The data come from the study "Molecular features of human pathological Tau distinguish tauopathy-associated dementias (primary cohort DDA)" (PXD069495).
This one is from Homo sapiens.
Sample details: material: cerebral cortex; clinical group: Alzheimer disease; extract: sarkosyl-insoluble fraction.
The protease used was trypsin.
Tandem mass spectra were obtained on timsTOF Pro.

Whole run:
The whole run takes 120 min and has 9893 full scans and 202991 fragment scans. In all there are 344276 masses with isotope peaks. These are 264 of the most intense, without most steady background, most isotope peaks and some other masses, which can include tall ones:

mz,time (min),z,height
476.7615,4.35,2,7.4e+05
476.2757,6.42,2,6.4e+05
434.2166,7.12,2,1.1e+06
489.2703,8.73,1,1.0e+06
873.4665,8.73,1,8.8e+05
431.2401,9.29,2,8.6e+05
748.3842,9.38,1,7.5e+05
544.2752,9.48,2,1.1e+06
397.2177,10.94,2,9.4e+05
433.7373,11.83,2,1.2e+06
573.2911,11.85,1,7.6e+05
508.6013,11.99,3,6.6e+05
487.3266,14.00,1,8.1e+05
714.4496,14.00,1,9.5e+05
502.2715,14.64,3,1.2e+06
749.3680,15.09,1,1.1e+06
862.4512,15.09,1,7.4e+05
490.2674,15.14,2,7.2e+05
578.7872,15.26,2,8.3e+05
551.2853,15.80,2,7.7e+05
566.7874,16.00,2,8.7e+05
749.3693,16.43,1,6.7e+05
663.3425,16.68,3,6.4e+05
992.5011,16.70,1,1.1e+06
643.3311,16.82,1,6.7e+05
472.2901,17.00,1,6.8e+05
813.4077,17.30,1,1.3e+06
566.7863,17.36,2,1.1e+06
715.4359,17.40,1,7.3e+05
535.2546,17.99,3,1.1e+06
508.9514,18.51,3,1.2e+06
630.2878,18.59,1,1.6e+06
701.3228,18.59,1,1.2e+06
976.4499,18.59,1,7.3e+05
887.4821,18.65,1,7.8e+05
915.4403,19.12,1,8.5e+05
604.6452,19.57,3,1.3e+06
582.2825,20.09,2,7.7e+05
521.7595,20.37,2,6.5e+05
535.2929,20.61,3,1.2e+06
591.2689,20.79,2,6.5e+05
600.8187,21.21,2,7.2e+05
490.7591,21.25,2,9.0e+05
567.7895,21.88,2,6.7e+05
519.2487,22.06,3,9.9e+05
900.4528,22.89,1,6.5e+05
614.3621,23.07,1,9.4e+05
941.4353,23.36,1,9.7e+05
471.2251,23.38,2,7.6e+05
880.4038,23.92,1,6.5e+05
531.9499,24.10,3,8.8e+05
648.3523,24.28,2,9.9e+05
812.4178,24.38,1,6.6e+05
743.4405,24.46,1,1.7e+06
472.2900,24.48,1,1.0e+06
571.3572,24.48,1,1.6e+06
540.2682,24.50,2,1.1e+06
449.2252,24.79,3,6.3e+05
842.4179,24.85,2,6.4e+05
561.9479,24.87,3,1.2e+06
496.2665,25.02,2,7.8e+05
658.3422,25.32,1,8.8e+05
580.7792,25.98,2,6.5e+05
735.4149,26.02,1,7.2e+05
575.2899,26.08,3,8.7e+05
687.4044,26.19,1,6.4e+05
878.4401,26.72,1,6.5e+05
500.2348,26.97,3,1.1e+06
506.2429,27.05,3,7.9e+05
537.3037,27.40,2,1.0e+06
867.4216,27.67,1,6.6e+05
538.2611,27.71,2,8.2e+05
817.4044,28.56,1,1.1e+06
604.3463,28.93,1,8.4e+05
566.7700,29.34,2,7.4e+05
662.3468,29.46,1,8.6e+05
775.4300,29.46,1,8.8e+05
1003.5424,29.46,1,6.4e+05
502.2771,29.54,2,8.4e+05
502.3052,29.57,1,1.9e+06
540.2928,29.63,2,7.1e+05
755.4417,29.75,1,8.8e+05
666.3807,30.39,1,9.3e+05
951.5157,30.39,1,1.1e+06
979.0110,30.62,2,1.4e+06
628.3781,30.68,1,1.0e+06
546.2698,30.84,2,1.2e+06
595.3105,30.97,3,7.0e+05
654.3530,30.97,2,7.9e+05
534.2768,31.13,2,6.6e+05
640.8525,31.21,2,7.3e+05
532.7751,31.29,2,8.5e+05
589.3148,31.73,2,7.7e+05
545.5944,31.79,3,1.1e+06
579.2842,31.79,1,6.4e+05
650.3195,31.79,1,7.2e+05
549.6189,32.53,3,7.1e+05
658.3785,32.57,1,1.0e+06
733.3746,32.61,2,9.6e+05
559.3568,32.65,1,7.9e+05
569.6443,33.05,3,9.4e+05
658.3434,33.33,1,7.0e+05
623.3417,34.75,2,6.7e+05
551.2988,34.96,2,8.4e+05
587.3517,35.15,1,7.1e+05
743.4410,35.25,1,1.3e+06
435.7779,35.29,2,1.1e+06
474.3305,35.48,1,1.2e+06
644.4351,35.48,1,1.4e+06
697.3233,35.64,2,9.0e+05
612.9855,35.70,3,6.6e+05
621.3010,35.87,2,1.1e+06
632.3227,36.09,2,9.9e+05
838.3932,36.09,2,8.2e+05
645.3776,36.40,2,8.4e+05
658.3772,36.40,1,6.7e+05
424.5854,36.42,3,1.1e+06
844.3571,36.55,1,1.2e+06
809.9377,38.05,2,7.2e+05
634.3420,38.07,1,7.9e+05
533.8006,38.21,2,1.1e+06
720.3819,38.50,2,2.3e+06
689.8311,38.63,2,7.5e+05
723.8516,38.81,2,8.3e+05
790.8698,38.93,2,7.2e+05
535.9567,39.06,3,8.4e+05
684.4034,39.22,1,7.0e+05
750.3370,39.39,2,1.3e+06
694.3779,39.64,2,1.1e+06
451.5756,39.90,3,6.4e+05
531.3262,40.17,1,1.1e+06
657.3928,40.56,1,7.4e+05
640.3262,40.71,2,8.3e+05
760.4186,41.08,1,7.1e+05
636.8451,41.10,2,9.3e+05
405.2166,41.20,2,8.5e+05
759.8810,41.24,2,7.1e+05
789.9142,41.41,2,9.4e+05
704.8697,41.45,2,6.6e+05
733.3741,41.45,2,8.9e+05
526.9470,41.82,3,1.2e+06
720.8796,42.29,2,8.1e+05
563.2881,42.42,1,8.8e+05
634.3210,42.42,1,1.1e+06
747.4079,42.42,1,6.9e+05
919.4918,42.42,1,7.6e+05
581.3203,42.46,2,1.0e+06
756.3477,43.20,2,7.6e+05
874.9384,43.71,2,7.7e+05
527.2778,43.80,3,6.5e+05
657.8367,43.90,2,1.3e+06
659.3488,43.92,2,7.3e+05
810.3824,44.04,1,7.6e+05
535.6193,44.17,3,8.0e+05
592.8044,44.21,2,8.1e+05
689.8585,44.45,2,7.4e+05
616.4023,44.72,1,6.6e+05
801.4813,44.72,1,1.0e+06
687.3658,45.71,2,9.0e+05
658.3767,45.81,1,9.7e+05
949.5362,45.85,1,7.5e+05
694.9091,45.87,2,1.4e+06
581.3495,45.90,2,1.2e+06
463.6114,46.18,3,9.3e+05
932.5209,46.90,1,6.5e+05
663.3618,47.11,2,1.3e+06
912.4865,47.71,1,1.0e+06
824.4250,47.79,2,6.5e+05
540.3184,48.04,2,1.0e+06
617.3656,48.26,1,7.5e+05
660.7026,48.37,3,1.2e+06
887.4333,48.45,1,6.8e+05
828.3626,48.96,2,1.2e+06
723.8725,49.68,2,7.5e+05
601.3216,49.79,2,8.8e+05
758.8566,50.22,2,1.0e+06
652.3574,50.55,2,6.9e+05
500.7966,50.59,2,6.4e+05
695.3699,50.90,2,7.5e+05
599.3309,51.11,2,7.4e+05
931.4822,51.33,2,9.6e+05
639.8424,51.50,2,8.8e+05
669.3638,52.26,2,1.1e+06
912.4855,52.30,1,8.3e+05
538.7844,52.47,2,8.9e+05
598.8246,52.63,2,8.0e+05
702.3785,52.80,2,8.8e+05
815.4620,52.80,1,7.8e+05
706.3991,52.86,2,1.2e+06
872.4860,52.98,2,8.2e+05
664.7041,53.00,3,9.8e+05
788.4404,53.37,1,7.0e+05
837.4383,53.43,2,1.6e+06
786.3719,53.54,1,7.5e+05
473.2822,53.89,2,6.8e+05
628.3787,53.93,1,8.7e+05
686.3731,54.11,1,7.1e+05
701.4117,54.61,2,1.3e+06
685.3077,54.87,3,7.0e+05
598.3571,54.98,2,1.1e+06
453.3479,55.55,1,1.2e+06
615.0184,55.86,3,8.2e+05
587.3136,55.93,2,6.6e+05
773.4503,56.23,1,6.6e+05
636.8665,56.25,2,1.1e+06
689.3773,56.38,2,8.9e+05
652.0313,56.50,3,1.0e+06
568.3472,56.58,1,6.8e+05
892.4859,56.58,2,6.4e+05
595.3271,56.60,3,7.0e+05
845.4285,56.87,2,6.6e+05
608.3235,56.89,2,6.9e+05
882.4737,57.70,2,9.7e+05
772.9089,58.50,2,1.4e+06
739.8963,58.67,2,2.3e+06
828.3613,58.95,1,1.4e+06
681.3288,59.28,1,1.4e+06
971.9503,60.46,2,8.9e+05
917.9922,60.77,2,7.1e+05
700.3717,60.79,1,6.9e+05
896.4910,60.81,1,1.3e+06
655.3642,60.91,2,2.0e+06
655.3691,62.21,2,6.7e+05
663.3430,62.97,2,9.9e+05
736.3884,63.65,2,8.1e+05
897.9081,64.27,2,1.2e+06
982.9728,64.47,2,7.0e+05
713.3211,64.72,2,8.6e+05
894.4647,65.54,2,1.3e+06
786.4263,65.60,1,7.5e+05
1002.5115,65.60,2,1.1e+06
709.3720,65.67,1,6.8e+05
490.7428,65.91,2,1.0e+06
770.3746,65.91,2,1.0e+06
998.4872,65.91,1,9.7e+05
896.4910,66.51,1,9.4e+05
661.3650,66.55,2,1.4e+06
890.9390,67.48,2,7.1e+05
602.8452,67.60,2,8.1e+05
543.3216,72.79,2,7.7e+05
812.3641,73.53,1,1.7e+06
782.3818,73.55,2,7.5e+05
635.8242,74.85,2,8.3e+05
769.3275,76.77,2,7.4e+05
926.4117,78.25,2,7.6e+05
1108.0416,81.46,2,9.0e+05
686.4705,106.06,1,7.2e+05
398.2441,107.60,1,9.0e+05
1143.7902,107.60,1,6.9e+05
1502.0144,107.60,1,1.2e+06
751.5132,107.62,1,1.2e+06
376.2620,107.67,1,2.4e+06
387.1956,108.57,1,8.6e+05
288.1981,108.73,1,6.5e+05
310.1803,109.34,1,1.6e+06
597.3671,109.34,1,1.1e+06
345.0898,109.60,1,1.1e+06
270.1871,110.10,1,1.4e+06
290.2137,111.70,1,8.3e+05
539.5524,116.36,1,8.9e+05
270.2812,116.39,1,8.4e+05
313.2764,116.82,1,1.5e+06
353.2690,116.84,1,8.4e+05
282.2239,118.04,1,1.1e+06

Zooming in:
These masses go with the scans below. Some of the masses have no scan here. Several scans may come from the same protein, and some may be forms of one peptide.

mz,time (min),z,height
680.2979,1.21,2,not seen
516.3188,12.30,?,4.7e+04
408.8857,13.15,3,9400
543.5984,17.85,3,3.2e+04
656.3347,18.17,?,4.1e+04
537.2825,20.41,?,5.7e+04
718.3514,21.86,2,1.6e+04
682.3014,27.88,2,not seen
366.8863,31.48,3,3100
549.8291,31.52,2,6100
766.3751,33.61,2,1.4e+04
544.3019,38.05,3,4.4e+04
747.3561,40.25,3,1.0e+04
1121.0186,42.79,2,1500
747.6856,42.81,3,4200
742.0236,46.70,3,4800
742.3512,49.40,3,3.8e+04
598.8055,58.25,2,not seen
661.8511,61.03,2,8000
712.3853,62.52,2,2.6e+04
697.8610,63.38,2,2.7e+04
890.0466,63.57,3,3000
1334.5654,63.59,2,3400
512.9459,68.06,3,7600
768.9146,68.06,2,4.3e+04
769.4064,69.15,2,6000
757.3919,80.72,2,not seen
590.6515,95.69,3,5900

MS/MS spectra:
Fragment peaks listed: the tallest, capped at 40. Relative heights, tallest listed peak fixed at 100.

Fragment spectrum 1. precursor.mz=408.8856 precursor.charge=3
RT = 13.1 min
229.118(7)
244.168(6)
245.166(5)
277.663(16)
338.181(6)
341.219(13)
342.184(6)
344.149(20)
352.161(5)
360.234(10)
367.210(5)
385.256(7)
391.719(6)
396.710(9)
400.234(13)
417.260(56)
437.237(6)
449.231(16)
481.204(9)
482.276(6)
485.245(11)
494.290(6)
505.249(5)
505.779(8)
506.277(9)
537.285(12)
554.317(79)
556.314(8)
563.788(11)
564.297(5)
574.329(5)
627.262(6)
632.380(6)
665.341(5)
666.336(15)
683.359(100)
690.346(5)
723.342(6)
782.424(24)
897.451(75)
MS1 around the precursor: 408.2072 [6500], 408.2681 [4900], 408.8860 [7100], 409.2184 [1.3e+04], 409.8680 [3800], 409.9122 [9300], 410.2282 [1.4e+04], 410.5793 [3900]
Suggested sequence: VDIDVEHGGKR
Posterior probability: 99%
Ion assignments: 360.234 y3 | 417.260 y4 | 554.317 y5 | 277.663 y5++ | 683.359 y6 | 342.184 y6++ | 782.424 y7 | 391.719 y7++ | 897.451 y8 | 449.231 y8++ | 505.779 y9++ | 400.234 y4-NH3 | 537.285 y5-NH3 | 665.341 y6-H2O | 666.336 y6-NH3 | 229.118 int. DI | 481.204 int. DVEH | 506.277 y9++ 13C

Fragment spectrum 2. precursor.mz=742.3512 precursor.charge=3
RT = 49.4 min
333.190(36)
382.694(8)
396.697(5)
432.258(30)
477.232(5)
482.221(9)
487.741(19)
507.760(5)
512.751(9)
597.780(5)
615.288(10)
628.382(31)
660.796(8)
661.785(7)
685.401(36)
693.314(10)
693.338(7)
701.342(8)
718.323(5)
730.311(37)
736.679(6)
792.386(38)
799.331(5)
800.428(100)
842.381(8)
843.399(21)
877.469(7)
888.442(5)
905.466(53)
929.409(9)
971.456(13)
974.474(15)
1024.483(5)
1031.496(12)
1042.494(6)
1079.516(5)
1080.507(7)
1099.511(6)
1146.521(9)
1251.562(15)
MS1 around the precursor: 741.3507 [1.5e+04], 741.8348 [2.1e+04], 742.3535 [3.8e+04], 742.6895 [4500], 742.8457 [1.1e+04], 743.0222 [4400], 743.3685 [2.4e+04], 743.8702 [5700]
Suggested sequence: NMVHPNVIC(pam)DGC(pam)N(deam)GPVVGTR
Posterior probability: 99%
Ion assignments: 333.190 y3 | 432.258 y4 | 628.382 y6 | 685.401 y7 | 800.428 y8 | 974.474 y9 | 487.741 y9++ | 1031.496 y10 | 1146.521 y11 | 660.796 y12++ | 482.221 b4 | 693.314 b6 | 792.386 b7 | 396.697 b7++ | 905.466 b8 | 1079.516 b9 | 597.780 b10++ | 1251.562 b11 | 799.331 b14++ | 888.442 b8-NH3 | 877.469 a8 | 736.679 precursor-NH3+++

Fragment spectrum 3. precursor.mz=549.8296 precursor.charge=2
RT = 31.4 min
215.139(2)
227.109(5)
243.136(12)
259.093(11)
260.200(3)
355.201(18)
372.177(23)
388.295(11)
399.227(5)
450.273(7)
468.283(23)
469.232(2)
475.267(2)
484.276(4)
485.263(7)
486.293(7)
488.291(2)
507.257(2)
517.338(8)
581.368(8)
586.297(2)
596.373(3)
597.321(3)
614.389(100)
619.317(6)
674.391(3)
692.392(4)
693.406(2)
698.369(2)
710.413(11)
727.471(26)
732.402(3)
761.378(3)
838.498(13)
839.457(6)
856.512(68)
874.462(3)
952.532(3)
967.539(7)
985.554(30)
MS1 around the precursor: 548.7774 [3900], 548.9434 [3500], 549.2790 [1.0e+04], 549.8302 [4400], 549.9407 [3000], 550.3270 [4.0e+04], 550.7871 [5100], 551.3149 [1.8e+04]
Suggested sequence: LEELPEKLK
Posterior probability: 99%
Ion assignments: 260.200 y2 | 388.295 y3 | 517.338 y4 | 614.389 y5 | 727.471 y6 | 856.512 y7 | 985.554 y8 | 243.136 b2 | 372.177 b3 | 485.263 b4 | 839.457 b7 | 952.532 b8 | 596.373 y5-H2O | 838.498 y7-H2O | 967.539 y8-H2O | 484.276 y8-H2O++ | 215.139 a2 | 259.093 int. EE | 355.201 int. PEK | 468.283 int. LPEK | 469.232 int. EELP

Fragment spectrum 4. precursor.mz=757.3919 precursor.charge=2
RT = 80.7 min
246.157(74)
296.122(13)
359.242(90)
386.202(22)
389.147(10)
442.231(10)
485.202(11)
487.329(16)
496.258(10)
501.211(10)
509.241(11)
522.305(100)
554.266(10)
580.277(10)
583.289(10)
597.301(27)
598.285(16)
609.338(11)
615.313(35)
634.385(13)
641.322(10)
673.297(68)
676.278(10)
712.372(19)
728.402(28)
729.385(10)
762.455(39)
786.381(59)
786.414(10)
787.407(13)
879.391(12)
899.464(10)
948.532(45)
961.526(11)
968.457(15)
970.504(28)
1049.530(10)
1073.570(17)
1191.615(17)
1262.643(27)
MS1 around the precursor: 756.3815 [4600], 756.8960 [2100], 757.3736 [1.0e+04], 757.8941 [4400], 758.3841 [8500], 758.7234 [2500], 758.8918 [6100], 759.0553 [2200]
Suggested sequence: ITQSNAILC(triox)YIAR
Posterior probability: 90%
Ion assignments: 246.157 y2 | 359.242 y3 | 522.305 y4 | 673.297 y5 | 786.381 y6 | 899.464 y7 | 970.504 y8 | 615.313 b6 | 728.402 b7 | 641.322 y11-H2O++ | 597.301 b6-H2O | 598.285 b6-NH3 | 386.202 int. SNAI

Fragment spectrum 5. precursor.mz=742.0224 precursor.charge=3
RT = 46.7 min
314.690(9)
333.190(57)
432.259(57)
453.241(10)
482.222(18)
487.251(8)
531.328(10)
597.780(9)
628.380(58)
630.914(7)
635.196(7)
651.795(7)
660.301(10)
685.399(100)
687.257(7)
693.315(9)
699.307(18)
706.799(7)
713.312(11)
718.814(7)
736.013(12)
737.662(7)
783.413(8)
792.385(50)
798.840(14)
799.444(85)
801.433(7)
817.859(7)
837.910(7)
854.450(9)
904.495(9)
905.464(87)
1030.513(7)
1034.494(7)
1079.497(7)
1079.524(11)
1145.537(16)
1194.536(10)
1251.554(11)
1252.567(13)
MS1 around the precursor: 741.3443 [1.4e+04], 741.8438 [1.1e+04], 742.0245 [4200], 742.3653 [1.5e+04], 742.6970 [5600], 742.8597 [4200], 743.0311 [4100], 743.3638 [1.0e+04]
Compared with scan 2, the neutral mass is about 0.99 Da lighter. Recurring here: that scan's b8, b9, b10++, b11, y3, y4, y6 and y7. Shifted by that mass, divided by the ion's charge: that scan's b14++ to 798.840, y8 to 799.444, y9++ to 487.251, y10 to 1030.513, y11 to 1145.537.
Suggested sequence: NMVHPNVIC(pam)DGC(pam)NGPVVGTR
Posterior probability: 99%
Ion assignments: 333.190 y3 | 432.259 y4 | 531.328 y5 | 628.380 y6 | 314.690 y6++ | 685.399 y7 | 799.444 y8 | 487.251 y9++ | 1030.513 y10 | 1145.537 y11 | 660.301 y12++ | 482.222 b4 | 693.315 b6 | 792.385 b7 | 905.464 b8 | 453.241 b8++ | 1079.524 b9 | 1194.536 b10 | 597.780 b10++ | 1251.554 b11 | 713.312 b12++ | 798.840 b14++ | 651.795 y12-NH3++ | 736.013 precursor-H2O+++ | 1252.567 b11 13C

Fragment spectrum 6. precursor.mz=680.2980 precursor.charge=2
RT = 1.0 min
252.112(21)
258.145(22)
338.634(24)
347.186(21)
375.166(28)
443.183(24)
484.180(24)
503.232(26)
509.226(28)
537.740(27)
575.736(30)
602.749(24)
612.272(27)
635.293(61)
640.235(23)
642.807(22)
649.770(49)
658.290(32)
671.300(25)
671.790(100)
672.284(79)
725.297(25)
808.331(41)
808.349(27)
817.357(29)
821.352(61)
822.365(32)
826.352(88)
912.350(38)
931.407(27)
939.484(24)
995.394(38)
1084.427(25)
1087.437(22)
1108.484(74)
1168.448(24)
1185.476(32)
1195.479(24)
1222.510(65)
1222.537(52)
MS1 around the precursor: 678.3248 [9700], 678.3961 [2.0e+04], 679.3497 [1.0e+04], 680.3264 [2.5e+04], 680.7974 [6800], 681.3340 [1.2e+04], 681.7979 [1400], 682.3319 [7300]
Suggested sequence: HNLC(pam)GETEEEK
Posterior probability: 99%
Ion assignments: 635.293 y5 | 821.352 y7 | 995.394 y8 | 1108.484 y9 | 1222.537 y10 | 252.112 b2 | 725.297 b6 | 826.352 b7 | 1084.427 b9 | 258.145 y2-H2O | 602.749 y10-H2O++ | 347.186 b3-H2O | 808.349 b7-H2O | 1195.479 b10-H2O | 671.300 precursor-H2O++ | 671.790 precursor-NH3++

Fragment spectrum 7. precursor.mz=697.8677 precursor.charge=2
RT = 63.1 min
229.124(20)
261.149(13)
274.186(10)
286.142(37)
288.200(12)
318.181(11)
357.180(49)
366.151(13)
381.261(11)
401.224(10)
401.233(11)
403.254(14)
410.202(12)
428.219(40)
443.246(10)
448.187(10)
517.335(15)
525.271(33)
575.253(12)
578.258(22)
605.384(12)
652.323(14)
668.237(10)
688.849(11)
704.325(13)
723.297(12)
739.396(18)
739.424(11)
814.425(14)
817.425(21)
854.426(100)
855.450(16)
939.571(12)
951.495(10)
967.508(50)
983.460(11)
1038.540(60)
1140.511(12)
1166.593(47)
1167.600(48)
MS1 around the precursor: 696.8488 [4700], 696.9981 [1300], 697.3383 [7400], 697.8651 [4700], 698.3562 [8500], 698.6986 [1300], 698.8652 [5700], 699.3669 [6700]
Suggested sequence: DIGAALDTIQYSK
Posterior probability: 99%
Ion assignments: 525.271 y4 | 739.396 y6 | 854.426 y7 | 967.508 y8 | 1038.540 y9 | 1166.593 y11 | 286.142 b3 | 357.180 b4 | 428.219 b5 | 410.202 b5-H2O | 688.849 precursor-H2O++ | 1167.600 y11 13C

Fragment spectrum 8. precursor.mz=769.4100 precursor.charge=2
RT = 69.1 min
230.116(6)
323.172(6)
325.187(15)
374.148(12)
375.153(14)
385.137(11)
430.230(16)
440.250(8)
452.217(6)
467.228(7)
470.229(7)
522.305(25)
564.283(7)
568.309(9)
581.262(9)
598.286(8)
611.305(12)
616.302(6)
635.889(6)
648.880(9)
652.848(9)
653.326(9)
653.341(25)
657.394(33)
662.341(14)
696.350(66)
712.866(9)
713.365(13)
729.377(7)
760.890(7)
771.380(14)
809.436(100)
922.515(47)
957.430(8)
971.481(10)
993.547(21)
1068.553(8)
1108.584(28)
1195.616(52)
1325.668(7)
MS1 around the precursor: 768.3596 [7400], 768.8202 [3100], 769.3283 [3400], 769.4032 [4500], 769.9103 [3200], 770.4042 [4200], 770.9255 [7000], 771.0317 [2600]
Suggested sequence: ITQSN(deam)AILC(pam)YIAR
Posterior probability: 99%
Ion assignments: 522.305 y4 | 696.350 y5 | 809.436 y6 | 922.515 y7 | 1108.584 y9 | 1195.616 y10 | 662.341 y11++ | 712.866 y12++ | 430.230 b4 | 729.377 b7 | 653.341 y11-H2O++ | 325.187 b3-H2O | 598.286 b6-H2O | 760.890 precursor-NH3++ | 230.116 int. TQ | 564.283 int. ILC(pam)Y | 713.365 y12++ 13C

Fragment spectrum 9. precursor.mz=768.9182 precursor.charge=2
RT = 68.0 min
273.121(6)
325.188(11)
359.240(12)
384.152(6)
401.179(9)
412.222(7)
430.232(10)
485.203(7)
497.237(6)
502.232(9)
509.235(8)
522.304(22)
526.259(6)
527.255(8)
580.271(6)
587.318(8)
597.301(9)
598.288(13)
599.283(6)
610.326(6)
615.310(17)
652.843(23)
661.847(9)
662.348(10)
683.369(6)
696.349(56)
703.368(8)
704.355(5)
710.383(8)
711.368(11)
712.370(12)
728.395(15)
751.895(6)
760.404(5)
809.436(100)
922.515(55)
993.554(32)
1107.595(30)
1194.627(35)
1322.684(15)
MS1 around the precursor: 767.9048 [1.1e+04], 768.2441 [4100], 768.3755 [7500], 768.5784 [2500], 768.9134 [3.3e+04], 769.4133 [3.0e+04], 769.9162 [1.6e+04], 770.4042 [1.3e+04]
Against scan 8, the neutral mass is about 0.98 Da lighter. Recurring here: that scan's b4, y4, y5, y6 and y7. Shifted by that mass, divided by the ion's charge: that scan's b7 to 728.395, y9 to 1107.595, y10 to 1194.627, y11++ to 661.847, y12++ to 712.370.
Suggested sequence: ITQSNAILC(pam)YIAR
Posterior probability: 99%
Ion assignments: 359.240 y3 | 522.304 y4 | 696.349 y5 | 809.436 y6 | 922.515 y7 | 993.554 y8 | 1107.595 y9 | 1194.627 y10 | 1322.684 y11 | 661.847 y11++ | 712.370 y12++ | 430.232 b4 | 615.310 b6 | 728.395 b7 | 652.843 y11-H2O++ | 703.368 y12-H2O++ | 325.188 b3-H2O | 412.222 b4-H2O | 526.259 b5-H2O | 597.301 b6-H2O | 598.288 b6-NH3 | 710.383 b7-H2O | 711.368 b7-NH3 | 587.318 a6 | 760.404 precursor-NH3++ | 273.121 int. SNA | 401.179 int. QSNA | 662.348 y11++ 13C

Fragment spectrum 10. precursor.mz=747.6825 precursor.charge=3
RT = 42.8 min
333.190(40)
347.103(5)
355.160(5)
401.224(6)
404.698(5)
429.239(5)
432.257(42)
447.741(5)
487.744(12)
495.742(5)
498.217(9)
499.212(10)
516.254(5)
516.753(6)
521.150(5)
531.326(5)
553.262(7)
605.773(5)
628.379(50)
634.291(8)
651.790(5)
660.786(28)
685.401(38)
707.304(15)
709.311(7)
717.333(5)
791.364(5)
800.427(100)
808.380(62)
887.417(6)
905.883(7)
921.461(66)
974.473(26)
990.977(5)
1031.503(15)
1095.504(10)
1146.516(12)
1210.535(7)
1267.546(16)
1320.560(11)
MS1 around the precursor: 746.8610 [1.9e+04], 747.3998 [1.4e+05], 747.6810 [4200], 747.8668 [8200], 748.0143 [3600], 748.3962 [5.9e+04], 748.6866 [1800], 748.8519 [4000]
Compared with scan 2, the neutral mass is about 15.99 Da heavier. Shared peaks include that scan's y6, y7, y8, y9, y9++, y10, y11 and y12++. Shifted by that mass, divided by the ion's charge: scan 2's b4 to 498.217, b6 to 709.311, b7 to 808.380, b7++ to 404.698, b8 to 921.461.
Suggested sequence: NM(ox)VHPNVIC(pam)DGC(pam)N(deam)GPVVGTR
Posterior probability: 90%
Close rivals: NMVH(ox)PNVIC(pam)DGC(pam)N(deam)GPVVGTR (prob. 5%)
The site of the modification is ambiguous.
Ion assignments (best match): 333.190 y3 | 432.257 y4 | 531.326 y5 | 628.379 y6 | 685.401 y7 | 800.427 y8 | 974.473 y9 | 487.744 y9++ | 1031.503 y10 | 516.254 y10++ | 1146.516 y11 | 1320.560 y12 | 660.786 y12++ | 717.333 y13++ | 498.217 b4 | 709.311 b6 | 355.160 b6++ | 808.380 b7 | 404.698 b7++ | 921.461 b8 | 1095.504 b9 | 1210.535 b10 | 605.773 b10++ | 1267.546 b11 | 634.291 b11++ | 651.790 y12-H2O++ | 791.364 b7-NH3 | 347.103 int. C(pam)DG | 521.150 int. C(pam)DGC(pam) | 516.753 y10++ 13C

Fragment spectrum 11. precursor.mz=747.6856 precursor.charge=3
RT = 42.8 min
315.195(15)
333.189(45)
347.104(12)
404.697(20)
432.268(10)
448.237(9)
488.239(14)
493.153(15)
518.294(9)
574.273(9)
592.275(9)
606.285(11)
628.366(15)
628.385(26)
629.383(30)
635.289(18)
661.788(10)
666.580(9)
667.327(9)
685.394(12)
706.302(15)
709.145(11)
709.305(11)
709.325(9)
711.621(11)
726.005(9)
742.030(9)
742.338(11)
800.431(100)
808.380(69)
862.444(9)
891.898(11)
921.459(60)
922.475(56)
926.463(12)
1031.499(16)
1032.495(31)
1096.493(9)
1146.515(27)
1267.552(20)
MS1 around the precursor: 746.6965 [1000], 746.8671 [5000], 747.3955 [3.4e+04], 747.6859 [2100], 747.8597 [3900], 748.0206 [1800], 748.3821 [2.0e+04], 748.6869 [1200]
The same precursor as scan 10 and at about the same time. The peaks in common include scan 10's b8, b11, y3, y6, y7, y8, y10 and y11.
Suggested sequence: NM(ox)VHPNVIC(pam)DGC(pam)N(deam)GPVVGTR
Posterior probability: 70%
Close rivals: NMVHP(ox)NVIC(pam)DGC(pam)N(deam)GPVVGTR (prob. 25%)
The site of the modification is ambiguous.
Ion assignments (best match): 333.189 y3 | 628.385 y6 | 685.394 y7 | 800.431 y8 | 1031.499 y10 | 1146.515 y11 | 709.305 b6 | 808.380 b7 | 404.697 b7++ | 921.459 b8 | 1267.552 b11 | 347.104 int. C(pam)DG

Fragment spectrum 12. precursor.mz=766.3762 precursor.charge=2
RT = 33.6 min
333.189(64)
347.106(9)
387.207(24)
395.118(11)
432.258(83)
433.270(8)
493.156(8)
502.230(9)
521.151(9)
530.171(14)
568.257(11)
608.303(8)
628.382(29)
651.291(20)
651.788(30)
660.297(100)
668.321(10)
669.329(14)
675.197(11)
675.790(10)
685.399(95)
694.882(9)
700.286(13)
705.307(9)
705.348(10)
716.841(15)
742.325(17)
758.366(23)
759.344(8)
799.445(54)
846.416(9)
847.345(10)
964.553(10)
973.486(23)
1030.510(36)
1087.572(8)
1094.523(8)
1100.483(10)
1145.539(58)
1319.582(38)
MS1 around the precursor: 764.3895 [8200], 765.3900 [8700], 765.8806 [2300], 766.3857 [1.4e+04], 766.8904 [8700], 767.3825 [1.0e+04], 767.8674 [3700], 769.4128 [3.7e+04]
Compared with scan 5, the neutral mass is about 692.31 Da lighter. The peaks in common include scan 5's y3, y4, y6, y7, y8, y10, y11 and y12++. Moved by the same mass: scan 5's b9 to 387.207 (b3 here), b10 to 502.230 (b4 here).
Suggested sequence: VIC(pam)DGC(pam)NGPVVGTR
Posterior probability: 99%
Ion assignments: 333.189 y3 | 432.258 y4 | 628.382 y6 | 685.399 y7 | 799.445 y8 | 973.486 y9 | 1030.510 y10 | 1145.539 y11 | 1319.582 y12 | 660.297 y12++ | 716.841 y13++ | 387.207 b3 | 502.230 b4 | 847.345 b7 | 1100.483 b10 | 651.291 y12-H2O++ | 651.788 y12-NH3++ | 521.151 int. C(pam)DGC(pam)

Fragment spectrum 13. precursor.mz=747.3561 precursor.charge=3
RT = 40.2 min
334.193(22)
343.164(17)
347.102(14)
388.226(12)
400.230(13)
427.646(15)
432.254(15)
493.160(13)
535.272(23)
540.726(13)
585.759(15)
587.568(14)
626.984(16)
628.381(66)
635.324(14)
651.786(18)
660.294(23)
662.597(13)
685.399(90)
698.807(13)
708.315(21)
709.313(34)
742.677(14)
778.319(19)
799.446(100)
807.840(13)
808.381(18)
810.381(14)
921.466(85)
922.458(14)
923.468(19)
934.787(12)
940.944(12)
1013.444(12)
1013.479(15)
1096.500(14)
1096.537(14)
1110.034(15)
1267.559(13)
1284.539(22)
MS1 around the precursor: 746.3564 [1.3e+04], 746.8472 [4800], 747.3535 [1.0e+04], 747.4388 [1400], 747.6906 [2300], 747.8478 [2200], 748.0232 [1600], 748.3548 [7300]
Compared with scan 10, this peptide measures about 0.98 Da lighter. The peaks in common include that scan's b6, b7, b8, b11, y4, y6 and y7. Moved by the same mass, divided by the ion's charge: that scan's y8 to 799.446, y12++ to 660.294.
Suggested sequence: NM(ox)VHPNVIC(pam)DGC(pam)NGPVVGTR
Posterior probability: 90%
Ion assignments: 432.254 y4 | 628.381 y6 | 685.399 y7 | 799.446 y8 | 400.230 y8++ | 660.294 y12++ | 709.313 b6 | 808.381 b7 | 921.466 b8 | 1267.559 b11 | 778.319 b13++ | 1013.479 y10-NH3 | 651.786 y12-NH3++ | 347.102 int. C(pam)DG

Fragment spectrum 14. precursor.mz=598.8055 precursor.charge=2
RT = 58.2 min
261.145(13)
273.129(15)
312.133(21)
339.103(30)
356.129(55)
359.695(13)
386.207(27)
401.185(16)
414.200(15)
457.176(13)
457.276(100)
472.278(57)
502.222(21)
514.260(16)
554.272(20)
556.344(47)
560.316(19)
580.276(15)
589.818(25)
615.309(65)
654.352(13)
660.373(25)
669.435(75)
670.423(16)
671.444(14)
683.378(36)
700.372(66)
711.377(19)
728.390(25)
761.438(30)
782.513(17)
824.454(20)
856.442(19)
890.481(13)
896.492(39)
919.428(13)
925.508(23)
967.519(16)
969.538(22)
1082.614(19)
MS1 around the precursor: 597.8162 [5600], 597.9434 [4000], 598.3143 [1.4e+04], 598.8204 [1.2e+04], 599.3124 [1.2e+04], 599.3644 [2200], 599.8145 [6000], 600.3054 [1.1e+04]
Compared with scan 9, the neutral mass is about 340.23 Da lighter. Shared peaks include that scan's b6 and b7. Moved by the same mass: scan 9's y5 to 356.129 (y2 here).
Suggested sequence: ITQSNAILC(pam)Y
Posterior probability: 75%
Ion assignments: 356.129 y2 | 615.309 b6 | 728.390 b7 | 711.377 b7-NH3 | 824.454 b8-NH3

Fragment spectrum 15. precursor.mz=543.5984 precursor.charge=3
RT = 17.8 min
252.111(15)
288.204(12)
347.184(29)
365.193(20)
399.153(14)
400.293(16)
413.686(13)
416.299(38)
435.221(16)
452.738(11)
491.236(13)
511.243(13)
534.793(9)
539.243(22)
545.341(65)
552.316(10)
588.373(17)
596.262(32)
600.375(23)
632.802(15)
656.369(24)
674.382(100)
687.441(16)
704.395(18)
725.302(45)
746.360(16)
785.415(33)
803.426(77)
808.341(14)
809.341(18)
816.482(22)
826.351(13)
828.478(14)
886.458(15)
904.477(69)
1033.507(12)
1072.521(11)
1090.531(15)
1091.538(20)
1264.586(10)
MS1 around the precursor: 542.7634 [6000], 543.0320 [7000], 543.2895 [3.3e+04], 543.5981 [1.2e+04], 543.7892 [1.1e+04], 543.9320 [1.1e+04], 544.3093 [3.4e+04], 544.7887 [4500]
Against scan 6, this peptide measures about 269.19 Da heavier. Shared peaks include scan 6's b2, b6 and b7. Moved by the same mass: scan 6's y5 to 904.477 (y7 here), y7 to 1090.531 (y9 here), y8 to 1264.586 (y10 here).
Suggested sequence: HNLC(pam)GETEEEKIR
Posterior probability: 99%
Ion assignments: 288.204 y2 | 416.299 y3 | 545.341 y4 | 674.382 y5 | 803.426 y6 | 904.477 y7 | 452.738 y7++ | 1033.507 y8 | 1090.531 y9 | 1264.586 y10 | 632.802 y10++ | 746.360 y12++ | 252.111 b2 | 365.193 b3 | 539.243 b4 | 596.262 b5 | 725.302 b6 | 826.351 b7 | 413.686 b7++ | 656.369 y5-H2O | 785.415 y6-H2O | 886.458 y7-H2O | 1072.521 y9-H2O | 347.184 b3-H2O | 808.341 b7-H2O | 511.243 a4

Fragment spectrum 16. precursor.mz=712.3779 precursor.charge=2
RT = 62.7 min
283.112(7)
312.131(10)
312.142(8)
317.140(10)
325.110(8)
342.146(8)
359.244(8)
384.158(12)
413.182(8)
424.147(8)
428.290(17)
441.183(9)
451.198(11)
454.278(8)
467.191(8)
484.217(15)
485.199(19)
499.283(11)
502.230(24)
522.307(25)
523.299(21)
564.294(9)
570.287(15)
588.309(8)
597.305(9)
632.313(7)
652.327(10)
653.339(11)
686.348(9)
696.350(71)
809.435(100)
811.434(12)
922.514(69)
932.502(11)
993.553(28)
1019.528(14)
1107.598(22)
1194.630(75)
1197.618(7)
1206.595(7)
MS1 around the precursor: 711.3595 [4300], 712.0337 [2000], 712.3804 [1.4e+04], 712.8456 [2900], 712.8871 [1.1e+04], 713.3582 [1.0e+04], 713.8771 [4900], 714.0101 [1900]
Compared with scan 9, the neutral mass is about 113.08 Da lighter. Shared peaks include that scan's y3, y4, y5, y6, y7, y8, y9 and y10. Moved by the same mass: that scan's b6 to 502.230 (b5 here).
Suggested sequence: TQSNAILC(pam)YIAR
Posterior probability: 99%
Ion assignments: 359.244 y3 | 522.307 y4 | 696.350 y5 | 809.435 y6 | 922.514 y7 | 993.553 y8 | 1107.598 y9 | 1194.630 y10 | 317.140 b3 | 502.230 b5 | 653.339 y11-NH3++ | 413.182 b4-H2O | 484.217 b5-H2O | 485.199 b5-NH3 | 597.305 b6-H2O | 451.198 int. LC(pam)Y

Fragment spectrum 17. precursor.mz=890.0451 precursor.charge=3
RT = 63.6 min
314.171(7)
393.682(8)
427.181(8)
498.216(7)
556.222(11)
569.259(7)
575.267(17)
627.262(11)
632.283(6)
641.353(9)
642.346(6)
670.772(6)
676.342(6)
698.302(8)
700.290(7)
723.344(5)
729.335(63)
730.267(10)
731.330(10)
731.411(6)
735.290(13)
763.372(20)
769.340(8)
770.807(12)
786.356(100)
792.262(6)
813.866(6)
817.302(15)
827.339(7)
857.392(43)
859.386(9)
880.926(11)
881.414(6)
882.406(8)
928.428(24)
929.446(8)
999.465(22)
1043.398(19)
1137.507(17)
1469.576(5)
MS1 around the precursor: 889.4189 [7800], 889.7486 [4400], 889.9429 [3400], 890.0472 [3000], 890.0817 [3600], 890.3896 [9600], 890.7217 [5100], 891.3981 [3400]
Suggested sequence: FSFC(pam)C(pam)SPEPEAEAEAAAGPGPC(pam)ER
Posterior probability: 99%
Ion assignments: 575.267 y4 | 632.283 y5 | 729.335 y6 | 786.356 y7 | 393.682 y7++ | 857.392 y8 | 928.428 y9 | 999.465 y10 | 556.222 b4 | 730.267 b5 | 817.302 b6 | 1043.398 b8 | 1469.576 b12 | 427.181 int. EPEA | 498.216 int. PEAEA | 627.262 int. PEAEAE

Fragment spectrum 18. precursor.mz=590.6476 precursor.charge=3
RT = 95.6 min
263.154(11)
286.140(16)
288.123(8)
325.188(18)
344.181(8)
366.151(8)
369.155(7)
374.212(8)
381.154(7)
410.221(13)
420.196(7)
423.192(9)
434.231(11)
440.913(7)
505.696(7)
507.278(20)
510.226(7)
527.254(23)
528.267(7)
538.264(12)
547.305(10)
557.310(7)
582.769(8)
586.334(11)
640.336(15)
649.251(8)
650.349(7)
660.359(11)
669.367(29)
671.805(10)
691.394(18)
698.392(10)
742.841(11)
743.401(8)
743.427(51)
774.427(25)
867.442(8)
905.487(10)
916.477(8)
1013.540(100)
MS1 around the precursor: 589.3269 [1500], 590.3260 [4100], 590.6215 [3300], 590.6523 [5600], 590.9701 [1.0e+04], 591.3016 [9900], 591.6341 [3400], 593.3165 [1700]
Suggested sequence: GLDFPNLPYLIDGAHK
Posterior probability: 90%
Ion assignments: 527.254 y5 | 640.336 y6 | 916.477 y8 | 1013.540 y9 | 507.278 y9++ | 669.367 y12++ | 286.140 b3 | 510.226 y5-NH3 | 660.359 y12-H2O++ | 325.188 int. PNL | 381.154 int. DGAH

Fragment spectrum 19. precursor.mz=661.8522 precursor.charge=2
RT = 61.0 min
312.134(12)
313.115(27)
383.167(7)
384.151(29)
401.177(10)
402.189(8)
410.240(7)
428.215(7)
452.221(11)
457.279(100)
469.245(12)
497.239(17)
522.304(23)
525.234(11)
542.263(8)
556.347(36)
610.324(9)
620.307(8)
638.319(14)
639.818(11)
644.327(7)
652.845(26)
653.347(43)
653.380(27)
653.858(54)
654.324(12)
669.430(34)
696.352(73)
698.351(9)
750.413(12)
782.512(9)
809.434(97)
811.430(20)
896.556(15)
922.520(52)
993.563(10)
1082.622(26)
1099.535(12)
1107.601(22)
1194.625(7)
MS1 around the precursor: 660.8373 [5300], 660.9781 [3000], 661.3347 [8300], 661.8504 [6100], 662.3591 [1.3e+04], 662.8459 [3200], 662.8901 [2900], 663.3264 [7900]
Relative to scan 16, the neutral mass is about 101.05 Da lighter. Shared peaks include that scan's y4, y5, y6, y7, y8, y9 and y10. Shifted by that mass: that scan's b5 to 401.177 (b4 here).
Suggested sequence: QSNAILC(pam)YIAR
Posterior probability: 99%
Ion assignments: 522.304 y4 | 696.352 y5 | 809.434 y6 | 922.520 y7 | 993.563 y8 | 1107.601 y9 | 1194.625 y10 | 401.177 b4 | 312.134 b3-H2O | 313.115 b3-NH3 | 383.167 b4-H2O | 384.151 b4-NH3 | 497.239 b5-NH3 | 610.324 b6-NH3 | 652.845 precursor-H2O++

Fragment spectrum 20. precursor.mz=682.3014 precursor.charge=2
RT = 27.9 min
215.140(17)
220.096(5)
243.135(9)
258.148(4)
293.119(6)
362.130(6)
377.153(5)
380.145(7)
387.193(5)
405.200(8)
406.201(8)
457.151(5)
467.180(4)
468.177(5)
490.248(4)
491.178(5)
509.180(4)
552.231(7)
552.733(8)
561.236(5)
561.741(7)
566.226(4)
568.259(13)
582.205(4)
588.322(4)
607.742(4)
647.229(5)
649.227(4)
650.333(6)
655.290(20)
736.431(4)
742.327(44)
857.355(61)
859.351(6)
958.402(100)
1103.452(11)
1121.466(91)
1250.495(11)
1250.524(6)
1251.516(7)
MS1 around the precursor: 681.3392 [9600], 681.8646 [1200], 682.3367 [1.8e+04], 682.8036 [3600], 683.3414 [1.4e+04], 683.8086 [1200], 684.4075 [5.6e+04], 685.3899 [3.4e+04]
Suggested sequence: LEYTDSSYEEK
Posterior probability: 99%
Ion assignments: 405.200 y3 | 568.259 y4 | 655.290 y5 | 742.327 y6 | 857.355 y7 | 958.402 y8 | 1121.466 y9 | 561.236 y9++ | 243.135 b2 | 406.201 b3 | 258.148 y2-H2O | 387.193 y3-H2O | 1103.452 y9-H2O | 552.231 y9-H2O++ | 215.140 a2 | 380.145 int. YTD | 467.180 int. YTDS | 552.733 y9-H2O++ 13C | 561.741 y9++ 13C

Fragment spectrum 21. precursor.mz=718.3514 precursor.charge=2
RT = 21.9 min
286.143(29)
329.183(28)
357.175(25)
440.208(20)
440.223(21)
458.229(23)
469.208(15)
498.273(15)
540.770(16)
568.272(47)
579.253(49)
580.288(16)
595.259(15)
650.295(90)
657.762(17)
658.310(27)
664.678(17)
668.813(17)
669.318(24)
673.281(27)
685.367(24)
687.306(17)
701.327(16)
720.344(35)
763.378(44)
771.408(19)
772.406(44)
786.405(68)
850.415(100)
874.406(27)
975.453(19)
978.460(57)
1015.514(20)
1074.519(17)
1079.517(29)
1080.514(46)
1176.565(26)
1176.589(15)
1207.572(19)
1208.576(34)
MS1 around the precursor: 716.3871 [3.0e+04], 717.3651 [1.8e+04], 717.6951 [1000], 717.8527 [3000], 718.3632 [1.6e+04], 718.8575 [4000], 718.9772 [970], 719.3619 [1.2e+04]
Suggested sequence: VEGATQSLAEQM(ox)R
Posterior probability: 99%
Ion assignments: 579.253 y4 | 650.295 y5 | 763.378 y6 | 850.415 y7 | 978.460 y8 | 1079.517 y9 | 1207.572 y11 | 668.813 y12++ | 286.143 b3 | 357.175 b4 | 458.229 b5 | 786.405 b8 | 1015.514 y9-CH4SO | 440.208 b5-H2O | 568.272 b6-H2O | 329.183 a4 | 669.318 y12++ 13C

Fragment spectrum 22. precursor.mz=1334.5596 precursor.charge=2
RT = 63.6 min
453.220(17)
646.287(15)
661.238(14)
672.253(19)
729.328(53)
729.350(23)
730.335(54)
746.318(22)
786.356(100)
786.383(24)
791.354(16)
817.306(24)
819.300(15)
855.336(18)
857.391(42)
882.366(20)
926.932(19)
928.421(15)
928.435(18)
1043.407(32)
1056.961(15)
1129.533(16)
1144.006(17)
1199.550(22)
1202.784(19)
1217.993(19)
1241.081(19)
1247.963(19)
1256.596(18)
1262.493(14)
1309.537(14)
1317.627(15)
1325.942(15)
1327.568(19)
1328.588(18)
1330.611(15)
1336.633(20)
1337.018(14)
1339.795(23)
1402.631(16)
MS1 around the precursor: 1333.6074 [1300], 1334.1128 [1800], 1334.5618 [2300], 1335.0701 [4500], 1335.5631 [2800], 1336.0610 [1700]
The same neutral mass as scan 17, in a different charge state and at about the same time. Shared peaks include scan 17's b6, b8, y6, y7, y8 and y9.
Suggested sequence: FSFC(pam)C(pam)SPEPEAEAEAAAGPGPC(pam)ER
Posterior probability: 90%
Ion assignments: 729.328 y6 | 786.356 y7 | 857.391 y8 | 928.435 y9 | 1199.550 y12 | 1328.588 y13 | 1056.961 y20++ | 817.306 b6 | 1043.407 b8

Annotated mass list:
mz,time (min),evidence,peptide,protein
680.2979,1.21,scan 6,HNLC(pam)GETEEEK,GSTM1 (or a close relative)
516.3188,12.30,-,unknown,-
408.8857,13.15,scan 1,VDIDVEHGGKR,SQSTM1
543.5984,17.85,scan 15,HNLC(pam)GETEEEKIR,GSTM1 (or a close relative)
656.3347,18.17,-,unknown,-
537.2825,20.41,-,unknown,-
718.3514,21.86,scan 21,VEGATQSLAEQM(ox)R,SQSTM1
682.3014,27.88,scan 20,LEYTDSSYEEK,GSTM1 (or a close relative)
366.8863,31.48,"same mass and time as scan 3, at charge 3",LEELPEKLK,GSTM1 (or a close relative)
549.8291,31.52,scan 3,LEELPEKLK,GSTM1 (or a close relative)
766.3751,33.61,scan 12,VIC(pam)DGC(pam)NGPVVGTR,SQSTM1
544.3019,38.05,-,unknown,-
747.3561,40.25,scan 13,NM(ox)VHPNVIC(pam)DGC(pam)NGPVVGTR,SQSTM1
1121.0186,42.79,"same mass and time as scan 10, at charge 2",NM(ox)VHPNVIC(pam)DGC(pam)N(deam)GPVVGTR (site uncertain),SQSTM1
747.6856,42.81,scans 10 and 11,NM(ox)VHPNVIC(pam)DGC(pam)N(deam)GPVVGTR (site uncertain),SQSTM1
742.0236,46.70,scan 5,NMVHPNVIC(pam)DGC(pam)NGPVVGTR,SQSTM1
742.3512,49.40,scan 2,NMVHPNVIC(pam)DGC(pam)N(deam)GPVVGTR,SQSTM1
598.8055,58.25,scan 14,ITQSNAILC(pam)Y (uncertain),"GSTM1 (or a close relative), if the peptide is right"
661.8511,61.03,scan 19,QSNAILC(pam)YIAR,GSTM1 (or a close relative)
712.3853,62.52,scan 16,TQSNAILC(pam)YIAR,GSTM1 (or a close relative)
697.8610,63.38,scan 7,DIGAALDTIQYSK,SQSTM1
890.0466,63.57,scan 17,FSFC(pam)C(pam)SPEPEAEAEAAAGPGPC(pam)ER,SQSTM1
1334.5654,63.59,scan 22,FSFC(pam)C(pam)SPEPEAEAEAAAGPGPC(pam)ER,SQSTM1
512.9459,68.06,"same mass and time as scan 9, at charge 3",ITQSNAILC(pam)YIAR,GSTM1 (or a close relative)
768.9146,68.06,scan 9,ITQSNAILC(pam)YIAR,GSTM1 (or a close relative)
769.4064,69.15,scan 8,ITQSN(deam)AILC(pam)YIAR,GSTM1 (or a close relative)
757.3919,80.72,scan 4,ITQSNAILC(triox)YIAR,GSTM1 (or a close relative)
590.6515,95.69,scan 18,GLDFPNLPYLIDGAHK,GSTM1 (or a close relative)

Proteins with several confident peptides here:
- Scans 1, 2, 5, 7, 10, 11, 12, 13, 17, 21 and 22: 6 peptides of Sequestosome-1 (SQSTM1, Q13501). These scans cover residues 23-46, 120-139, 255-265, 300-312 and 423-435 of its 440 residues.
- Scans 3, 4, 6, 8, 9, 15, 16, 18, 19 and 20: 8 peptides of Glutathione S-transferase Mu 1 (GSTM1, P09488). These scans cover residues 21-31, 54-82, 84-96 and 128-136 of its 218 residues. Each could also come from a close relative. Scan 14 may belong here too.